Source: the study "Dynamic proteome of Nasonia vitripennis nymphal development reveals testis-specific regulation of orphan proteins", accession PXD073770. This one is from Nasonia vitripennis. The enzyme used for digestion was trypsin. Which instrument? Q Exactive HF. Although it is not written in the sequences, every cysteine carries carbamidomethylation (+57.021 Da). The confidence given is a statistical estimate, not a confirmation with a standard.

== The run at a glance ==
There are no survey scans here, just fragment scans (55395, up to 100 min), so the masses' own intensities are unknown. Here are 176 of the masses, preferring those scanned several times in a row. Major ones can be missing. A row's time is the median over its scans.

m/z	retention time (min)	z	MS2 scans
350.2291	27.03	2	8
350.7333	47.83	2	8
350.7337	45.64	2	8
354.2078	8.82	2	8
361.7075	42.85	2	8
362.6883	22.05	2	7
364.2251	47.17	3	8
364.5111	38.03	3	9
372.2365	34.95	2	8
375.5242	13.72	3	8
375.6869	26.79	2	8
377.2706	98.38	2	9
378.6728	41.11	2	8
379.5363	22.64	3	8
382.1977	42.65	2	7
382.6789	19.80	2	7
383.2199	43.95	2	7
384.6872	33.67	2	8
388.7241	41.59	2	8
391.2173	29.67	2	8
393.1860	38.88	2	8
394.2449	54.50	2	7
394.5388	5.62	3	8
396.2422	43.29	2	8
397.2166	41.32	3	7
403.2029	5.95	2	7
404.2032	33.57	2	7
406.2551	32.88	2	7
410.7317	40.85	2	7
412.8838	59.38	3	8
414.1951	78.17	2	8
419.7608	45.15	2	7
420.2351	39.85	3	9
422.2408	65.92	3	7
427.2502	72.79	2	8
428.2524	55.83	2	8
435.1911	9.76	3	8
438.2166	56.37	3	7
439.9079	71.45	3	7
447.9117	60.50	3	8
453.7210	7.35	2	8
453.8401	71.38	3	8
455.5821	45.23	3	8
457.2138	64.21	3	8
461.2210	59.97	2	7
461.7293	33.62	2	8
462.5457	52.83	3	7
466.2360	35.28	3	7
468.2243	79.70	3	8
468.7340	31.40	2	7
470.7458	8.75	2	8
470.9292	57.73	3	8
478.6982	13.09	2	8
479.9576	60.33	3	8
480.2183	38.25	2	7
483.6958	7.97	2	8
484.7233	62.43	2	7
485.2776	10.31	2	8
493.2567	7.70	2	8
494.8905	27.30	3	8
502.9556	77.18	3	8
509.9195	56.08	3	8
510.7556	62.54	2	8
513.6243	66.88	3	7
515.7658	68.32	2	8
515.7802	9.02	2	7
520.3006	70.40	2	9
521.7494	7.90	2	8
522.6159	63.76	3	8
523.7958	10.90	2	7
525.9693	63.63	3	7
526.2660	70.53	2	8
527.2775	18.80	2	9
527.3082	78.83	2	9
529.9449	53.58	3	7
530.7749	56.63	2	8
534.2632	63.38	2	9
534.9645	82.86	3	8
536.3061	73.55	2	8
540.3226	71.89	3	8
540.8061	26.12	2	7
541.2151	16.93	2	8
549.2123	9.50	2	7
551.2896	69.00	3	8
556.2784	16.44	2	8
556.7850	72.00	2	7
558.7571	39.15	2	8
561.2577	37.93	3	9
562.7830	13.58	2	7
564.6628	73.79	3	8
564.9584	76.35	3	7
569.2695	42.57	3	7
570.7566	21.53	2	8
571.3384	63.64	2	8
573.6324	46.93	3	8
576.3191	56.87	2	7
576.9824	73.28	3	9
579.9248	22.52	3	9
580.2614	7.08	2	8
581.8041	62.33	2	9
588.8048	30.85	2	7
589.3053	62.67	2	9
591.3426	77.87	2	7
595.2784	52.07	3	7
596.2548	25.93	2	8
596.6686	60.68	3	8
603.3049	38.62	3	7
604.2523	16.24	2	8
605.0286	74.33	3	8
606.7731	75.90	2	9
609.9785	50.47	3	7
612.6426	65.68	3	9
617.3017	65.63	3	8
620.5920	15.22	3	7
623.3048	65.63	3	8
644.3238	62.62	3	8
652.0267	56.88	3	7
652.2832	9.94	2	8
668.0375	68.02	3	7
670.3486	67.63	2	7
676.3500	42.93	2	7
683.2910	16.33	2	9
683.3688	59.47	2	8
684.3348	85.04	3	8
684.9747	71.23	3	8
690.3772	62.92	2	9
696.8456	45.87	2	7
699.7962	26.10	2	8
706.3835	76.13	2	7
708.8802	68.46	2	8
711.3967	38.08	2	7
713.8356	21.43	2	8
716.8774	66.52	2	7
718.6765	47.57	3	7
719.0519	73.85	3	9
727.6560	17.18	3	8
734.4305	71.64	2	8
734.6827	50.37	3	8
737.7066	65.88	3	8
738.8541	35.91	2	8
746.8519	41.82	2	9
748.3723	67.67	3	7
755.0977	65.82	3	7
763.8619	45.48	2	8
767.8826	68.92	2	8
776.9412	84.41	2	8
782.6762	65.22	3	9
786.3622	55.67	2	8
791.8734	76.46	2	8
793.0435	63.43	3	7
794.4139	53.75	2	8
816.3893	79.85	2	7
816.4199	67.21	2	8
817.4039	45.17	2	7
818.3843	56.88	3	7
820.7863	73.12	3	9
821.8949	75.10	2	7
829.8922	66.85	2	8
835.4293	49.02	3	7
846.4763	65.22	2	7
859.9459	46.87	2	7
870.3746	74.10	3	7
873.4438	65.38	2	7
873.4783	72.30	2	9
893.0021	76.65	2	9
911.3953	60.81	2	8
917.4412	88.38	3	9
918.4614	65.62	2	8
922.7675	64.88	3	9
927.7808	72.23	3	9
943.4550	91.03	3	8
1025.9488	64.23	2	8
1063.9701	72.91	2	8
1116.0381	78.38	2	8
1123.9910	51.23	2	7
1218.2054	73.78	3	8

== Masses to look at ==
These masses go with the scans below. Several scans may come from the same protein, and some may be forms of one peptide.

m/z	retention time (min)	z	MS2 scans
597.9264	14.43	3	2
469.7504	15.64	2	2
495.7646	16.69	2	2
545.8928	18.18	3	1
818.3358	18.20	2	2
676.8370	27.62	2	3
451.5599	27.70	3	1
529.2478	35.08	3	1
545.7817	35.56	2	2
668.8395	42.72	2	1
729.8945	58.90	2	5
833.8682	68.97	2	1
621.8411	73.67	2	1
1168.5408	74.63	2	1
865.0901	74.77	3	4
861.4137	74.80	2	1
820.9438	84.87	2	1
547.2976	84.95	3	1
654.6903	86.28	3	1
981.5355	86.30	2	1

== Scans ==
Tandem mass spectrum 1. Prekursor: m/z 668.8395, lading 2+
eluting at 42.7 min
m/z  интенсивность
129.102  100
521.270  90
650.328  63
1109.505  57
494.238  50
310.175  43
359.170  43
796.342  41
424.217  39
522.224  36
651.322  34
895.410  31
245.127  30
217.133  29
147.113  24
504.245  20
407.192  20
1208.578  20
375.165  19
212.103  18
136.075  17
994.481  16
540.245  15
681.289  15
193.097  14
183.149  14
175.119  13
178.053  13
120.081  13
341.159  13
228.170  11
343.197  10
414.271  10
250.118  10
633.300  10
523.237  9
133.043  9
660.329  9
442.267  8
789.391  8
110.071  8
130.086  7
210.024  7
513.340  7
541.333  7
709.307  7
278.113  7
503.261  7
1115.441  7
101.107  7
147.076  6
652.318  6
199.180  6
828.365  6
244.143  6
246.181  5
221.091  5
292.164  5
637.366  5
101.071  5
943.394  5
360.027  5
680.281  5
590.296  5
Candidate: KVDVVSCVMGSR
ID confidence: 99%
Alternatives: none close
Ion assignments: {"y10": 1109.505, "y7": 796.342, "y8": 895.410, "y11": 1208.578, "y9": 994.481, "y1": 175.119, "b2": 228.170, "b3": 343.197, "a4": 414.271, "immonium C(cam)": 133.043, "precursor-NH3^2": 660.329, "b4": 442.267, "a5": 513.340, "b5": 541.333, "y6": 709.307, "a1": 101.107, "y2-H2O": 244.143}
Another precursor seems to contribute: GYGDDFGGYNDR, charge 2, m/z 668.26; its peaks: b2 221.091, b3 278.113, y6 681.289, y7 828.365, y8 943.394, y10 1115.441

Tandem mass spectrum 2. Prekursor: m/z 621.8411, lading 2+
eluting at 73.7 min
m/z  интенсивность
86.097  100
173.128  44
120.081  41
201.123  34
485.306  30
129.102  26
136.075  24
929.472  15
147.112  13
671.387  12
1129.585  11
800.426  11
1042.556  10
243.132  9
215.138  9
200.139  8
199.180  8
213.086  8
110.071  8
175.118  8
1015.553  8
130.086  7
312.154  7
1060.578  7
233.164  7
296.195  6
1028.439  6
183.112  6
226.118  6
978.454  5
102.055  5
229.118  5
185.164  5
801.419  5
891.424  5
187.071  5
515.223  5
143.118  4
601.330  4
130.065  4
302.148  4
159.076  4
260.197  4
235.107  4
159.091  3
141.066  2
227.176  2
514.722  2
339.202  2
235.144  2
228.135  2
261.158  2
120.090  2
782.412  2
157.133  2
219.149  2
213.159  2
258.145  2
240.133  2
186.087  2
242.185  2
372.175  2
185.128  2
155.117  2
Candidate: ISLEEWPQLK
ID confidence: 99%
Alternatives: none close
Ion assignments: {"immonium L/I": 86.097, "a2": 173.128, "b2": 201.123, "y4": 485.306, "y1-H2O": 129.102, "y7": 929.472, "y1": 147.112, "y5": 671.387, "y9": 1129.585, "y6": 800.426, "y8": 1042.556, "internal LE": 243.132, "internal LE-CO": 215.138, "y1-NH3": 130.086, "b3-H2O": 296.195, "b2-H2O": 183.112, "internal PQ": 226.118, "immonium E": 102.055, "y2": 260.197, "immonium W": 159.091, "internal PQL": 339.202, "y6-H2O": 782.412, "y2-H2O": 242.185, "internal LEE": 372.175}

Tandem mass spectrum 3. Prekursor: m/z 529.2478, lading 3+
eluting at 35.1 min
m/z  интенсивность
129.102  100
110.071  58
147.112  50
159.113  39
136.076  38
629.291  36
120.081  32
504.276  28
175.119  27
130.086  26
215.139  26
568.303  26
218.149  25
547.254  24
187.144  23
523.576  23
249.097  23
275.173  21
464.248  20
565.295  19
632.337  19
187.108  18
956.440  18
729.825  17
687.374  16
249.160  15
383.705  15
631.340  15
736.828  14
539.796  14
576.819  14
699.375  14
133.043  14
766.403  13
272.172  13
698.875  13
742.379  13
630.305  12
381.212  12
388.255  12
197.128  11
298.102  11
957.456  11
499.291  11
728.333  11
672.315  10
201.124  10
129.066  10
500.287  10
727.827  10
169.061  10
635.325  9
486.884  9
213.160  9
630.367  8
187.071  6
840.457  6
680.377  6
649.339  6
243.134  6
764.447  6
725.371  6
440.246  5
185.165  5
Candidate: IESYHGNYEQFAK
ID confidence: 99%
Alternatives: none close
Ion assignments: {"y1-H2O": 129.102, "immonium H": 110.071, "y1": 147.112, "immonium Y": 136.076, "immonium F": 120.081, "y1-NH3": 130.086, "a2": 215.139, "y2": 218.149, "y9^2": 547.254, "precursor-NH3^3": 523.576, "y8": 956.440, "y12^2": 736.828, "y12-H2O^2 iso1": 728.333, "y11^2": 672.315, "y2-NH3": 201.124, "y12-H2O^2": 727.827, "b2": 243.134}

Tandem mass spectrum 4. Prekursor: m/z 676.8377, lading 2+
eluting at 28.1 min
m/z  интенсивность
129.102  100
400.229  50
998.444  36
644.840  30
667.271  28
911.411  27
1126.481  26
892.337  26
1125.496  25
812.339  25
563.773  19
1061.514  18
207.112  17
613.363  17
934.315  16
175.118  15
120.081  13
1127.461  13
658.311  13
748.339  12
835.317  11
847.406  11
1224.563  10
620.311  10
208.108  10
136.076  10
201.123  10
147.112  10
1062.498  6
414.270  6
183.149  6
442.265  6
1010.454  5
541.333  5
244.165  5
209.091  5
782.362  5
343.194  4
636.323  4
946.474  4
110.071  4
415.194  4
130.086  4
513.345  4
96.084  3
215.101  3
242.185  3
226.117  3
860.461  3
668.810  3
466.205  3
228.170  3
Relative to scan 1, the neutral mass is about 16.00 Da heavier. Recurring here: that scan's b2, b3, b4, b5 and y1. Shifted by that mass: that scan's y7 to 812.339, y8 to 911.411, y10 to 1125.496, y11 to 1224.563.
Candidate: KVDVVSCVM[Oxidation]GSR
ID confidence: 99%
Alternatives: none close
Ion assignments: {"precursor-CH4SO^2": 644.840, "y8": 911.411, "y10": 1125.496, "y7": 812.339, "y1": 175.118, "y7-CH4SO": 748.339, "y8-CH4SO": 847.406, "y11": 1224.563, "a4": 414.270, "b4": 442.265, "b5": 541.333, "b3": 343.194, "y9-CH4SO": 946.474, "y4": 466.205, "b2": 228.170}

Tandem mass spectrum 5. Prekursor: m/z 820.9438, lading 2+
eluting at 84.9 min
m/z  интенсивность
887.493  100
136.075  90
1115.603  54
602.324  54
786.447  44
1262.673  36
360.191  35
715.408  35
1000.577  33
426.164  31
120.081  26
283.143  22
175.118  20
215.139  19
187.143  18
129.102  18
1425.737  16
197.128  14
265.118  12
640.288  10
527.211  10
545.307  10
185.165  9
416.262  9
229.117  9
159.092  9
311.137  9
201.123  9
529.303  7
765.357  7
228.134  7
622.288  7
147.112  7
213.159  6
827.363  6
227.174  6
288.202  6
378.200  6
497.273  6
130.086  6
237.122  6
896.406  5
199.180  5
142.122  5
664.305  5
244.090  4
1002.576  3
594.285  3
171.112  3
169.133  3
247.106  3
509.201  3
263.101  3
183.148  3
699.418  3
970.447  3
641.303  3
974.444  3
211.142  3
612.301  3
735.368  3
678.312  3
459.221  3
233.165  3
Candidate: LTYFDITALGEQLR as its M+1 isotope
ID confidence: 99%
Alternatives: none close
Ion assignments: {"y8": 887.493, "immonium Y": 136.075, "y10": 1115.603, "y5": 602.324, "y7": 786.447, "y11": 1262.673, "b3-H2O": 360.191, "y6": 715.408, "y9": 1000.577, "internal YFD": 426.164, "immonium F": 120.081, "internal YF-CO": 283.143, "y1": 175.118, "b2": 215.139, "a2": 187.143, "y12": 1425.737, "b2-H2O": 197.128, "internal TY": 265.118, "internal TYFD": 527.211, "y4": 545.307, "y3": 416.262, "internal DI": 229.117, "internal YF": 311.137, "internal DI-CO": 201.123, "b5-H2O": 622.288, "y2": 288.202, "b3": 378.200, "internal TY-CO": 237.122, "internal LG": 171.112, "internal TY-H2O": 247.106, "internal FD": 263.101, "b6-H2O": 735.368}

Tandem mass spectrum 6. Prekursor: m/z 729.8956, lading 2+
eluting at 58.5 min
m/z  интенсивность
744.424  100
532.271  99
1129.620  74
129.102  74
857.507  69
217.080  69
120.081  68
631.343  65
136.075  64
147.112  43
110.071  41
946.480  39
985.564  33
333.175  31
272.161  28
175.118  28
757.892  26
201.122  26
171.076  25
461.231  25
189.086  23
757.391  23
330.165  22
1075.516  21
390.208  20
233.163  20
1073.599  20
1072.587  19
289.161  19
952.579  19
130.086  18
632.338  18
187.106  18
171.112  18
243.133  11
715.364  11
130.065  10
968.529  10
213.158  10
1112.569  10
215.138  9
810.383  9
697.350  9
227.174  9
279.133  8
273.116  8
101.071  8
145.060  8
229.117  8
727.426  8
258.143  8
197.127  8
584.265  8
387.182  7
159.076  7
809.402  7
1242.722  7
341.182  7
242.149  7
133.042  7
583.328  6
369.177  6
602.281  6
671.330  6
Candidate: TDLGSQLLVAQGEK
ID confidence: 99%
Alternatives: none close
Ion assignments: {"y7": 744.424, "y5": 532.271, "y11": 1129.620, "y1-H2O": 129.102, "y8": 857.507, "b2": 217.080, "y6": 631.343, "y1": 147.112, "y9": 985.564, "y3": 333.175, "internal DL-CO": 201.122, "y4": 461.231, "a2": 189.086, "b3": 330.165, "y10 iso1": 1073.599, "y10": 1072.587, "y1-NH3": 130.086, "internal LG": 171.112, "b7": 715.364, "y9-NH3": 968.529, "internal LV": 213.158, "b7-H2O": 697.350, "internal LL": 227.174, "internal GSQ": 273.116, "immonium Q": 101.071, "internal GS": 145.060, "internal DL": 229.117, "y2-H2O": 258.143, "b6-H2O": 584.265, "b4": 387.182, "y12": 1242.722, "internal QL": 242.149, "b4-H2O": 369.177, "b6": 602.281}

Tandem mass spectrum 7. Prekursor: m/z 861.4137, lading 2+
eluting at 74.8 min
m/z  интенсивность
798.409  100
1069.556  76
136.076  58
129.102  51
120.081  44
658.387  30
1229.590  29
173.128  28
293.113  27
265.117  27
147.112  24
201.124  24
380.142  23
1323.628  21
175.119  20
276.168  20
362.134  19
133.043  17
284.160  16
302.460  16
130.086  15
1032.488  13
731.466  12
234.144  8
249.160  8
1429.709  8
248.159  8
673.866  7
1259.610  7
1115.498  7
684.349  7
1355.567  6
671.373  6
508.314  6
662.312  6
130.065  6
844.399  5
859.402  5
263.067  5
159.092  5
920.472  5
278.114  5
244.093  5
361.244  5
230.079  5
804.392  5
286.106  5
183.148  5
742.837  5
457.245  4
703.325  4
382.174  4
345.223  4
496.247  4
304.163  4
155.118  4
Candidate: YESLCPDSVYFITK
ID confidence: 99%
Alternatives: none close
Ion assignments: {"y9": 1069.556, "immonium Y": 136.076, "y1-H2O": 129.102, "immonium F": 120.081, "y10": 1229.590, "internal SL-CO": 173.128, "b2": 293.113, "a2": 265.117, "y1": 147.112, "internal SL": 201.124, "b3": 380.142, "b3-H2O": 362.134, "immonium C(cam)": 133.043, "y1-NH3": 130.086, "y12": 1429.709, "y2": 248.159, "y5": 671.373, "y4": 508.314, "y3": 361.244}

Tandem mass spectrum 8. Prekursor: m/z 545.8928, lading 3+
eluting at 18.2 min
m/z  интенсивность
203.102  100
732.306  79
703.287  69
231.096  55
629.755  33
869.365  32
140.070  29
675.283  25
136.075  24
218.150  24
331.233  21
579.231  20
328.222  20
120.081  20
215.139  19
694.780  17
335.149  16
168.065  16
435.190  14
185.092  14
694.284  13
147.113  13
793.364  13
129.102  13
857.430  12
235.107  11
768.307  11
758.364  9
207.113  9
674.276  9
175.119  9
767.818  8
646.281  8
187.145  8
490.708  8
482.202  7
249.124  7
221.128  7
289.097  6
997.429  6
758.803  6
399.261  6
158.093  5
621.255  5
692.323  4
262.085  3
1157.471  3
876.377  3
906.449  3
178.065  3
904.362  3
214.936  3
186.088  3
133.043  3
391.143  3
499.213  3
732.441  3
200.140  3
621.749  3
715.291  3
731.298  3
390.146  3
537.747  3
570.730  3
Candidate: TEFTCQHGPNECR
ID confidence: 99%
Alternatives: none close
Ion assignments: {"a2": 203.102, "y6": 732.306, "y11^2": 703.287, "b2": 231.096, "y10^2": 629.755, "y7": 869.365, "y5": 675.283, "y9^2": 579.231, "immonium F": 120.081, "y11-NH3^2": 694.780, "y2": 335.149, "y7^2": 435.190, "y11-H2O^2": 694.284, "y1": 175.119, "y12^2": 767.818, "y8-NH3^2": 490.708, "internal FT": 249.124, "internal FT-CO": 221.128, "internal CQ": 289.097, "y8": 997.429, "y12-H2O^2": 758.803, "y1-NH3": 158.093, "internal TC": 262.085, "y9": 1157.471, "b7": 904.362, "immonium C(cam)": 133.043, "y8^2": 499.213, "y6-NH3": 715.291, "internal TCQ": 390.146, "y9-NH3^2": 570.730}

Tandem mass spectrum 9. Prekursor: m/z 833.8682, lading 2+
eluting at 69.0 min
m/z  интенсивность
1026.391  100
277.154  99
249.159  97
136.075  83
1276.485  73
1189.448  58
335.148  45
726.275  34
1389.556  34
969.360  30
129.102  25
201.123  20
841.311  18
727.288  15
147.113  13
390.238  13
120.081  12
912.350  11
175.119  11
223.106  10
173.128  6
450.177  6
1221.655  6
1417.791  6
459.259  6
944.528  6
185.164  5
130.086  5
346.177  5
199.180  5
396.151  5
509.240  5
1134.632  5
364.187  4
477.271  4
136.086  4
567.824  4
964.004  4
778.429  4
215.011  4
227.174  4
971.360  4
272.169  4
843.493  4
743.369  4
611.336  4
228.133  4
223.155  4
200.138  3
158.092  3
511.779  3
Candidate: YLLSYGGADFEDCR as its M+1 isotope
ID confidence: 99%
Alternatives: none close
Ion assignments: {"y9": 1026.391, "b2": 277.154, "a2": 249.159, "immonium Y": 136.075, "y11": 1276.485, "y10": 1189.448, "y2": 335.148, "y5": 726.275, "y12": 1389.556, "y8": 969.360, "internal LS": 201.123, "y6": 841.311, "b3": 390.238, "immonium F": 120.081, "y7": 912.350, "y1": 175.119, "internal LS-CO": 173.128, "y3": 450.177, "b4-H2O": 459.259, "internal LSY-H2O": 346.177, "internal LL-CO": 199.180, "internal LSY": 364.187, "b4": 477.271, "internal LL": 227.174, "y1-NH3": 158.092}

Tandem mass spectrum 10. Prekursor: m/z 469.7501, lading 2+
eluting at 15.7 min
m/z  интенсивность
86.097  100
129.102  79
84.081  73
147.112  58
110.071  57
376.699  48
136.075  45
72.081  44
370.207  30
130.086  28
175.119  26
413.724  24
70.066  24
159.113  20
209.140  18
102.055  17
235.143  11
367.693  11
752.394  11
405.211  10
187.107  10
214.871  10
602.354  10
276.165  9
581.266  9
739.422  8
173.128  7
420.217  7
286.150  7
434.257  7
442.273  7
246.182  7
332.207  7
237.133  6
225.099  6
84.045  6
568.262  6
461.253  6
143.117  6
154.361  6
Candidate: unidentified

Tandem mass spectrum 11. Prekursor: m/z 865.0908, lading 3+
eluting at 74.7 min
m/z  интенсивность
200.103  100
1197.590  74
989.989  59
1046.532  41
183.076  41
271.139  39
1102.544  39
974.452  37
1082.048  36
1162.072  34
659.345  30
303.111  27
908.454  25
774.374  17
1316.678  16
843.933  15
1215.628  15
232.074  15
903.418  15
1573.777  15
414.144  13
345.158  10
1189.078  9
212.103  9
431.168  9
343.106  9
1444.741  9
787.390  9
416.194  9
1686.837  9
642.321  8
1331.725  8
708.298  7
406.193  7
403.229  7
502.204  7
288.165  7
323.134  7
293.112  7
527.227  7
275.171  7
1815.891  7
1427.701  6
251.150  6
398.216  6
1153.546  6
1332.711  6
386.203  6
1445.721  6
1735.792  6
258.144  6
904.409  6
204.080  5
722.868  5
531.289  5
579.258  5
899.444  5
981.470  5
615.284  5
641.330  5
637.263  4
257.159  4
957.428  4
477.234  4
Candidate: AQACALYEIEQTIKAEDQQQQK
ID confidence: 99%
Alternatives: none close
Ion assignments: {"b2": 200.103, "y20^2": 1197.590, "y16^2": 989.989, "y17^2": 1046.532, "b2-NH3": 183.076, "b3": 271.139, "y9": 1102.544, "y8": 974.452, "y18^2": 1082.048, "y19^2": 1162.072, "y5": 659.345, "internal ACA": 303.111, "y15^2": 908.454, "y6": 774.374, "y11": 1316.678, "y14^2": 843.933, "y10": 1215.628, "internal AC": 232.074, "y7": 903.418, "y13": 1573.777, "b4-NH3": 414.144, "internal CAL": 345.158, "y20-NH3^2": 1189.078, "b4": 431.168, "y12": 1444.741, "y13^2": 787.390, "internal ACAL": 416.194, "y14": 1686.837, "y5-NH3": 642.321, "internal LYE": 406.193, "y3": 403.229, "b5": 502.204, "internal YE": 293.112, "y2": 275.171, "y15": 1815.891, "y12-NH3": 1427.701, "y19-NH3^2": 1153.546, "y3-NH3": 386.203, "y2-NH3": 258.144, "internal AC-CO": 204.080, "y12^2": 722.868, "y4": 531.289, "y15-H2O^2": 899.444, "y16-NH3^2": 981.470, "b6": 615.284, "y2-H2O": 257.159, "y8-NH3": 957.428, "internal ALYE": 477.234}

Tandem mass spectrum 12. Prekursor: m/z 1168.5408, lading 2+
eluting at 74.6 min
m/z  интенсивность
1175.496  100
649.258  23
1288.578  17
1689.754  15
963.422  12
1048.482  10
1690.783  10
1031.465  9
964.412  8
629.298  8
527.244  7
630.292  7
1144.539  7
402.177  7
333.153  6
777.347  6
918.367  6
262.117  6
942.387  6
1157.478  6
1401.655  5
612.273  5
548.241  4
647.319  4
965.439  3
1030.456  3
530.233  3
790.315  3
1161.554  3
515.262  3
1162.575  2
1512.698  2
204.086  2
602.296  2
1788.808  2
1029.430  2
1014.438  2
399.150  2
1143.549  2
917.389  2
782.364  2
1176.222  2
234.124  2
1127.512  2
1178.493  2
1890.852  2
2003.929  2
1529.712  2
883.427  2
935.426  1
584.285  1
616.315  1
Candidate: NFANTVCQLIPDGEKPSACSQ
ID confidence: 99%
Alternatives: none close
Ion assignments: {"y11": 1175.496, "y6": 649.258, "y12": 1288.578, "y15": 1689.754, "y9": 963.422, "b9": 1048.482, "b9-NH3": 1031.465, "b6-H2O": 629.298, "internal PDGEK": 527.244, "b6-NH3": 630.292, "b10-NH3": 1144.539, "internal CQL": 402.177, "b3": 333.153, "y7": 777.347, "b8-NH3": 918.367, "b2": 262.117, "y11-H2O": 1157.478, "y13": 1401.655, "b5": 548.241, "b6": 647.319, "b9-H2O": 1030.456, "b5-H2O": 530.233, "b7-NH3": 790.315, "b10": 1161.554, "internal CQLI": 515.262, "y14-NH3": 1512.698, "y16": 1788.808, "internal PDGE": 399.150, "b10-H2O": 1143.549, "b8-H2O": 917.389, "a2": 234.124, "y18": 2003.929, "y14": 1529.712}

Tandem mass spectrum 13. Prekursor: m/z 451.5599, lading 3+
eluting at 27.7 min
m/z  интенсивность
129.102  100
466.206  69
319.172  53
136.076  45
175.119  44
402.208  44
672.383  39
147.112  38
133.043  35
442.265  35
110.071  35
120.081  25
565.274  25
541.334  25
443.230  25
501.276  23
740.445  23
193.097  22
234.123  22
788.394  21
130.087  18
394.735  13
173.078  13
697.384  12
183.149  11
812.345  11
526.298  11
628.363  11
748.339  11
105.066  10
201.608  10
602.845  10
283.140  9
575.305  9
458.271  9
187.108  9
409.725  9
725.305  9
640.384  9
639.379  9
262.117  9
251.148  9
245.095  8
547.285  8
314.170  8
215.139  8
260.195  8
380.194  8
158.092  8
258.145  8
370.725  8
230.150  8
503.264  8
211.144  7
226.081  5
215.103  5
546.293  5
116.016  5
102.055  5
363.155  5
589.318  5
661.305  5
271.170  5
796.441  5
The same neutral mass as scan 4, at another charge and at about the same time. Shared peaks include scan 4's b4, b5, y1, y4 and y7.
Candidate: KVDVVSCVM[Oxidation]GSR
ID confidence: 99%
Alternatives: none close
Ion assignments: {"y4": 466.206, "y3": 319.172, "y1": 175.119, "y4-CH4SO": 402.208, "immonium C(cam)": 133.043, "b4": 442.265, "y5": 565.274, "b5": 541.334, "y5-CH4SO": 501.276, "b7": 788.394, "y7": 812.345, "b6": 628.363, "y7-CH4SO": 748.339, "y5^2": 283.140, "y6": 725.305, "internal VDV": 314.170, "y1-NH3": 158.092, "b2-NH3": 211.144, "y6^2": 363.155, "y6-CH4SO": 661.305, "b5^2": 271.170}

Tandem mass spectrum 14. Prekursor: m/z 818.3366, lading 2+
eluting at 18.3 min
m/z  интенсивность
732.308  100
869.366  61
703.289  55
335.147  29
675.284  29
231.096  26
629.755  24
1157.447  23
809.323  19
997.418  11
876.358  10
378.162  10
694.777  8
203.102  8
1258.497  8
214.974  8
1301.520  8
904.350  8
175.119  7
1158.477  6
Same neutral mass as scan 8, in a different charge state and at about the same time. Shared peaks include that scan's y2, y5, y6, y7, y8, y9, y10^2 and y11^2.
Candidate: TEFTCQHGPNECR
ID confidence: 99%
Alternatives: none close
Ion assignments: {"y6": 732.308, "y7": 869.366, "y11^2": 703.289, "y2": 335.147, "y5": 675.284, "b2": 231.096, "y10^2": 629.755, "y9": 1157.447, "precursor-H2O^2": 809.323, "y8": 997.418, "a7": 876.358, "b3": 378.162, "y11-NH3^2": 694.777, "a2": 203.102, "y10": 1258.497, "b11": 1301.520, "b7": 904.350, "y1": 175.119}

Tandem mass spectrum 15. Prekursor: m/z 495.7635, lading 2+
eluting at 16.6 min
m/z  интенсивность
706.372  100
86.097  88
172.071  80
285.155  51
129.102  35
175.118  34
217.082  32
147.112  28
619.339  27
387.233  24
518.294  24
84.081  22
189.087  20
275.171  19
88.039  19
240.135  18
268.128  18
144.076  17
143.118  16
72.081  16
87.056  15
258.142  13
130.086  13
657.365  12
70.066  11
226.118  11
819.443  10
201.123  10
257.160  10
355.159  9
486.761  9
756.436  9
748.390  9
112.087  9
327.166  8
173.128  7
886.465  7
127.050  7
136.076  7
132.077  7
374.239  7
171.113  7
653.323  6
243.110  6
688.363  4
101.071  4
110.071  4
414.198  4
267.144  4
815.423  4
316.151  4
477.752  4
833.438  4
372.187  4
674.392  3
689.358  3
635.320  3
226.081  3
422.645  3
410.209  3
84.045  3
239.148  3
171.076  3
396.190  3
Candidate: NGLSTGSVQK
ID confidence: 99%
Alternatives: none close
Ion assignments: {"y7": 706.372, "immonium L/I": 86.097, "b2": 172.071, "b3": 285.155, "y1-H2O": 129.102, "y1": 147.112, "y6": 619.339, "y5": 518.294, "immonium K-NH3": 84.081, "internal ST": 189.087, "y2": 275.171, "b3-NH3": 268.128, "a2": 144.076, "internal GL-CO": 143.118, "immonium V": 72.081, "a1": 87.056, "y2-NH3": 258.142, "y1-NH3": 130.086, "internal LS": 201.123, "a3": 257.160, "b4-NH3": 355.159, "precursor-H2O^2": 486.761, "internal LS-CO": 173.128, "y3": 374.239, "internal GL": 171.113, "y7-H2O": 688.363, "immonium Q": 101.071, "b3-H2O": 267.144, "b4": 372.187, "immonium Q-NH3": 84.045, "internal ST-H2O": 171.076}

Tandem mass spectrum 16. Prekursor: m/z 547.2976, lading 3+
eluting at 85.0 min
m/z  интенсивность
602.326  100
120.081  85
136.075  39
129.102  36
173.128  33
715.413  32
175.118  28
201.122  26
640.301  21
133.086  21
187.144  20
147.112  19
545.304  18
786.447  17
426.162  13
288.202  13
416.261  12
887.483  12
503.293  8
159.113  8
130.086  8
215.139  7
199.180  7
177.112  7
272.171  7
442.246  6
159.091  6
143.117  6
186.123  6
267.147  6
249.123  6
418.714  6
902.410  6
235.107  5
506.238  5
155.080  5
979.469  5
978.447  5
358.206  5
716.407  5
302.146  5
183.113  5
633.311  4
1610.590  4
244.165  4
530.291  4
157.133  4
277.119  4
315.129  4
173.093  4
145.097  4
Candidate: LTYFDITALGEQLR
ID confidence: 90%
Alternatives: none close
Ion assignments: {"y5": 602.326, "immonium F": 120.081, "immonium Y": 136.075, "y6": 715.413, "y1": 175.118, "b5": 640.301, "a2": 187.144, "y4": 545.304, "y7": 786.447, "y2": 288.202, "y3": 416.261, "y8": 887.483, "b2": 215.139, "internal TA-H2O": 155.080, "y6^2": 358.206, "internal GEQ": 315.129, "internal TA": 173.093, "internal TA-CO": 145.097}

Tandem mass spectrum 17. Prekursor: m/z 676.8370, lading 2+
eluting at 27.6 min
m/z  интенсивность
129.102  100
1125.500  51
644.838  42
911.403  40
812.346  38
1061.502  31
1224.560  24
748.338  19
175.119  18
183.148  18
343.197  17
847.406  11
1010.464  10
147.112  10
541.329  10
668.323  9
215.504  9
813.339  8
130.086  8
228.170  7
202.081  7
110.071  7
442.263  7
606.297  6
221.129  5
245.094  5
Same precursor as scan 4 and at about the same time. Recurring here: scan 4's b3, b4, b5, y1, y7, y8, y10 and y11.
Candidate: KVDVVSCVM[Oxidation]GSR
ID confidence: 99%
Alternatives: none close
Ion assignments: {"y10": 1125.500, "precursor-CH4SO^2": 644.838, "y8": 911.403, "y7": 812.346, "y10-CH4SO": 1061.502, "y11": 1224.560, "y7-CH4SO": 748.338, "y1": 175.119, "b3": 343.197, "y8-CH4SO": 847.406, "y9": 1010.464, "b5": 541.329, "precursor-NH3^2": 668.323, "b2": 228.170, "b4": 442.263}

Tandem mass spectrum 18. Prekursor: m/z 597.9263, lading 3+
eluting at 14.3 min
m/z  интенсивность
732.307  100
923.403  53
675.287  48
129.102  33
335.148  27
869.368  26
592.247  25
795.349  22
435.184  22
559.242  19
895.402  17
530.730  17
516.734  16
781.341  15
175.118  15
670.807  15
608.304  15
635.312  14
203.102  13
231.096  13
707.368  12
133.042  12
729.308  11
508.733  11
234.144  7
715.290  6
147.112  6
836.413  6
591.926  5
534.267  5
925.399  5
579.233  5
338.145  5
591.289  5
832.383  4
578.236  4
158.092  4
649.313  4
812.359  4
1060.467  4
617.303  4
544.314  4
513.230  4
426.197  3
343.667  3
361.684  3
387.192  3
Against scan 14, the neutral mass is about 156.10 Da heavier. Shared peaks include scan 14's y1, y2, y5, y6 and y7. Shifted by that mass: that scan's b2 to 387.192 (b3 here), b3 to 534.267 (b4 here), b7 to 1060.467 (b8 here).
Candidate: RTEFTCQHGPNECR
ID confidence: 99%
Alternatives: none close
Ion assignments: {"y6": 732.307, "b7": 923.403, "y5": 675.287, "y2": 335.148, "y7": 869.368, "precursor-NH3^3": 592.247, "b6": 795.349, "y7^2": 435.184, "b9^2": 559.242, "a7": 895.402, "b8^2": 530.730, "y1": 175.118, "b5": 635.312, "internal TE-CO": 203.102, "internal TE": 231.096, "immonium C(cam)": 133.042, "b12^2": 729.308, "y6-NH3": 715.290, "precursor-H2O^3": 591.926, "b4": 534.267, "y9^2": 579.233, "y5^2": 338.145, "y4": 578.236, "y1-NH3": 158.092, "b8": 1060.467, "b5-H2O": 617.303, "b3": 387.192}

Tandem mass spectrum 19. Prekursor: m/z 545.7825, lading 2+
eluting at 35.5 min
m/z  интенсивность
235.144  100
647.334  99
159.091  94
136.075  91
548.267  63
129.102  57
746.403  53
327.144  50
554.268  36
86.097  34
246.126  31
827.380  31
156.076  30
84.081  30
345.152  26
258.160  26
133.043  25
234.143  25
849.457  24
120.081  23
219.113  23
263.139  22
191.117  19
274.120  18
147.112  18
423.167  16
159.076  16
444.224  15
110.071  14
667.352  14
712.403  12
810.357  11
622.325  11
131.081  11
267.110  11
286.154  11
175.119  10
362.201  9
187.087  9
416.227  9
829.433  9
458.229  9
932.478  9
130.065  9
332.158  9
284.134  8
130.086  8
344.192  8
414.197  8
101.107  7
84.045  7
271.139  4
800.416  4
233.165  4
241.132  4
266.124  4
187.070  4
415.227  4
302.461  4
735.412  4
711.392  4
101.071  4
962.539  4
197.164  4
Candidate: ASWVVGEQSK
ID confidence: 99%
Alternatives: none close
Ion assignments: {"y6": 647.334, "immonium W": 159.091, "y5": 548.267, "y1-H2O": 129.102, "y7": 746.403, "b3-H2O": 327.144, "immonium K-NH3": 84.081, "b3": 345.152, "y2": 234.143, "y1": 147.112, "b2": 159.076, "b4": 444.224, "a2": 131.081, "y3": 362.201, "a4": 416.227, "y8-NH3^2": 458.229, "y8": 932.478, "y1-NH3": 130.086, "y3-H2O": 344.192, "internal VGEQ": 414.197, "immonium K": 101.107, "immonium E-H2O": 84.045, "y5-NH3^2": 266.124, "immonium Q": 101.071}
Another precursor seems to contribute: YVCIGNVQH, charge 2, m/z 545.26; its peaks: y1 156.076, b2 263.139, y2 284.134, b3 423.167, y5 554.268, y6 667.352, y7 827.380

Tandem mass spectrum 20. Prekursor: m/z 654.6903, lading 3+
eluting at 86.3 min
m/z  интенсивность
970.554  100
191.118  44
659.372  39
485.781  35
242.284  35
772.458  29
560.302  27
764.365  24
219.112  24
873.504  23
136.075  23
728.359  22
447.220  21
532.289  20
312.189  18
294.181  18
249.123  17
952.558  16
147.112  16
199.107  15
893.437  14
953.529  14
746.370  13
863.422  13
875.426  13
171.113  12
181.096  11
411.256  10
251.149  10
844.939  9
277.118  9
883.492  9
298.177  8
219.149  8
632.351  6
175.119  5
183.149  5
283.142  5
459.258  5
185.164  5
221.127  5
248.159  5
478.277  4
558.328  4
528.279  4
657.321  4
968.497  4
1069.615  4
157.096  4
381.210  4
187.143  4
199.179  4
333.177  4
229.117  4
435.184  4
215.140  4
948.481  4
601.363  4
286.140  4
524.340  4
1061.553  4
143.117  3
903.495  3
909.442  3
Candidate: AFESPLTFVPTIVINGEK
ID confidence: 99%
Alternatives: none close
Ion assignments: {"y9": 970.554, "a2": 191.118, "y6": 659.372, "y9^2": 485.781, "y7": 772.458, "y5": 560.302, "b2": 219.112, "y8": 873.504, "b7-H2O": 728.359, "y4": 447.220, "internal PLT": 312.189, "internal PLT-H2O": 294.181, "internal TF": 249.123, "y1": 147.112, "internal PT": 199.107, "b8": 893.437, "y9-NH3": 953.529, "b7": 746.370, "b8-H2O": 875.426, "internal PT-CO": 171.113, "internal PT-H2O": 181.096, "internal VPTI": 411.256, "internal FE": 277.118, "internal SPL": 298.177, "internal PLTF": 459.258, "internal TF-CO": 221.127, "internal PLTFV": 558.328, "y10": 1069.615, "internal LT-CO": 187.143, "y3": 333.177, "b4": 435.184, "internal LT": 215.140, "internal PTIVI": 524.340}

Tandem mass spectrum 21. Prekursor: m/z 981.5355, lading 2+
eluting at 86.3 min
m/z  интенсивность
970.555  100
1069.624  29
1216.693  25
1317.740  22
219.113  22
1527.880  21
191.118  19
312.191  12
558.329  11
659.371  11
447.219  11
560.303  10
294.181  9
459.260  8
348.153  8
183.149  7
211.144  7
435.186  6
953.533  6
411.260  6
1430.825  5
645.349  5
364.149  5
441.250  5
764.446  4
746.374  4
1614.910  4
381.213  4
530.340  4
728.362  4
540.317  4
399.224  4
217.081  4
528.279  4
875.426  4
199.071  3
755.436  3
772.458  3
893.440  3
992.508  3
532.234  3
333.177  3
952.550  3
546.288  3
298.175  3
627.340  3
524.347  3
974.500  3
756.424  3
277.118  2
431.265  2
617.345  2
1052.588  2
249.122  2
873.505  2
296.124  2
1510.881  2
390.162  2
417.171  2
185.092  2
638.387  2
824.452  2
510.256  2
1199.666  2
The same neutral mass as scan 20, in a different charge state and at about the same time. The peaks in common include that scan's y3, y4, y5, y6, y7, y8, y9 and y10.
Candidate: AFESPLTFVPTIVINGEK
ID confidence: 99%
Alternatives: none close
Ion assignments: {"y9": 970.555, "y10": 1069.624, "y11": 1216.693, "y12": 1317.740, "b2": 219.113, "y14": 1527.880, "a2": 191.118, "internal PLT": 312.191, "internal PLTFV": 558.329, "y6": 659.371, "y4": 447.219, "y5": 560.303, "internal PLT-H2O": 294.181, "internal PLTF": 459.260, "b3": 348.153, "internal PL-CO": 183.149, "internal PL": 211.144, "b4": 435.186, "y9-NH3": 953.533, "internal VPTI": 411.260, "y13": 1430.825, "internal FES": 364.149, "y14^2": 764.446, "b7": 746.374, "y15": 1614.910, "b7-H2O": 728.362, "internal SPLT": 399.224, "internal ES": 217.081, "b8-H2O": 875.426, "internal ES-H2O": 199.071, "y7-NH3": 755.436, "y7": 772.458, "b8": 893.440, "b9": 992.508, "b5": 532.234, "y3": 333.177, "y9-H2O": 952.550, "internal SPL": 298.175, "internal PTIVI": 524.347, "b9-H2O": 974.500, "internal FE": 277.118, "y10-NH3": 1052.588, "internal TF": 249.122, "y8": 873.505, "internal SP": 185.092, "internal PTIVIN": 638.387, "y11-NH3": 1199.666}

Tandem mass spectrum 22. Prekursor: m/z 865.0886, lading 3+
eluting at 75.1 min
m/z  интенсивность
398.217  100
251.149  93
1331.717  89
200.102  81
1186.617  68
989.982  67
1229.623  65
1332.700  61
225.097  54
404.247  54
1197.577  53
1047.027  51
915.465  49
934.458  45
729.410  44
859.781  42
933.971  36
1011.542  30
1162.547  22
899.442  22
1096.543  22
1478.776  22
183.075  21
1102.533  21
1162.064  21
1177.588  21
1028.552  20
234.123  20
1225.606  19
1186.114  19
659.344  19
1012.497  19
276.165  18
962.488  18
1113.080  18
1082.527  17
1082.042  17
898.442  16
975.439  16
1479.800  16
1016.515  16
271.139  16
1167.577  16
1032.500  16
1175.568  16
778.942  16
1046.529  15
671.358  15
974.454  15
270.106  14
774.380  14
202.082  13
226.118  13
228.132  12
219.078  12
The same precursor as scan 11 and at about the same time. Shared peaks include that scan's y6, y8, y9, y16^2, y17^2, y18^2, y19^2 and y20^2.
Candidate: AQACALYEIEQTIKAEDQQQQK
ID confidence: 90%
Alternatives: none close
Ion assignments: {"b2": 200.102, "y16^2": 989.982, "y20^2": 1197.577, "y15-H2O^2": 899.442, "b2-NH3": 183.075, "y9": 1102.533, "y19^2": 1162.064, "y5": 659.344, "y18^2": 1082.042, "b3": 271.139, "y17^2": 1046.529, "y8": 974.454, "y6": 774.380}

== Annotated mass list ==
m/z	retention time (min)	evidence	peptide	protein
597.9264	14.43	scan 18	RTEFTCQHGPNECR	Gamma-interferon inducible lysosomal thiol reductase (A0A7M7LLQ4)
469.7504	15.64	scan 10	unlabelled	-
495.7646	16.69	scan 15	NGLSTGSVQK	Gamma-interferon inducible lysosomal thiol reductase (A0A7M7LLQ4)
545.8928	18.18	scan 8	TEFTCQHGPNECR	Gamma-interferon inducible lysosomal thiol reductase (A0A7M7LLQ4)
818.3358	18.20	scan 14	TEFTCQHGPNECR	Gamma-interferon inducible lysosomal thiol reductase (A0A7M7LLQ4)
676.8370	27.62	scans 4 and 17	KVDVVSCVM[Oxidation]GSR	Gamma-interferon inducible lysosomal thiol reductase (A0A7M7LLQ4)
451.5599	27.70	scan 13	KVDVVSCVM[Oxidation]GSR	Gamma-interferon inducible lysosomal thiol reductase (A0A7M7LLQ4)
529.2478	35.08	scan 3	IESYHGNYEQFAK	ABC transporter domain-containing protein (A0A7M7LMD1)
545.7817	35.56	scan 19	ASWVVGEQSK	Gamma-interferon inducible lysosomal thiol reductase (A0A7M7LLQ4)
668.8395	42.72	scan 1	KVDVVSCVMGSR	Gamma-interferon inducible lysosomal thiol reductase (A0A7M7LLQ4)
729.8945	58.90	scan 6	TDLGSQLLVAQGEK	Gamma-interferon inducible lysosomal thiol reductase (A0A7M7LLQ4)
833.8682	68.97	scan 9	YLLSYGGADFEDCR as its M+1 isotope	glutathione transferase (A0A7M6UVH5)
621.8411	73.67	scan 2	ISLEEWPQLK	glutathione transferase (A0A7M6UVH5)
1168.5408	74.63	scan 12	NFANTVCQLIPDGEKPSACSQ	Gamma-interferon inducible lysosomal thiol reductase (A0A7M7LLQ4)
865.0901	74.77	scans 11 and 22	AQACALYEIEQTIKAEDQQQQK	Gamma-interferon inducible lysosomal thiol reductase (A0A7M7LLQ4)
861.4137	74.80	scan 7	YESLCPDSVYFITK	Gamma-interferon inducible lysosomal thiol reductase (A0A7M7LLQ4)
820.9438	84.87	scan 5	LTYFDITALGEQLR as its M+1 isotope	glutathione transferase (A0A7M6UVH5)
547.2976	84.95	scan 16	LTYFDITALGEQLR	glutathione transferase (A0A7M6UVH5)
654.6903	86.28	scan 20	AFESPLTFVPTIVINGEK	Gamma-interferon inducible lysosomal thiol reductase (A0A7M7LLQ4)
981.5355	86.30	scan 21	AFESPLTFVPTIVINGEK	Gamma-interferon inducible lysosomal thiol reductase (A0A7M7LLQ4)

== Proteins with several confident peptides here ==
- Scans 1, 4, 6, 7, 8, 11, 12, 13, 14, 15, 17, 18, 19, 20, 21 and 22: 10 peptides of Gamma-interferon inducible lysosomal thiol reductase (100117923, A0A7M7LLQ4). These scans cover residues 32-45, 68-91, 95-128, 141-150, 157-170, 173-190 and 197-217 of its 218 residues.
- Scans 2, 5, 9 and 16: 3 peptides of glutathione transferase (A0A7M6UVH5). These scans cover residues 6-43 of its 202 residues.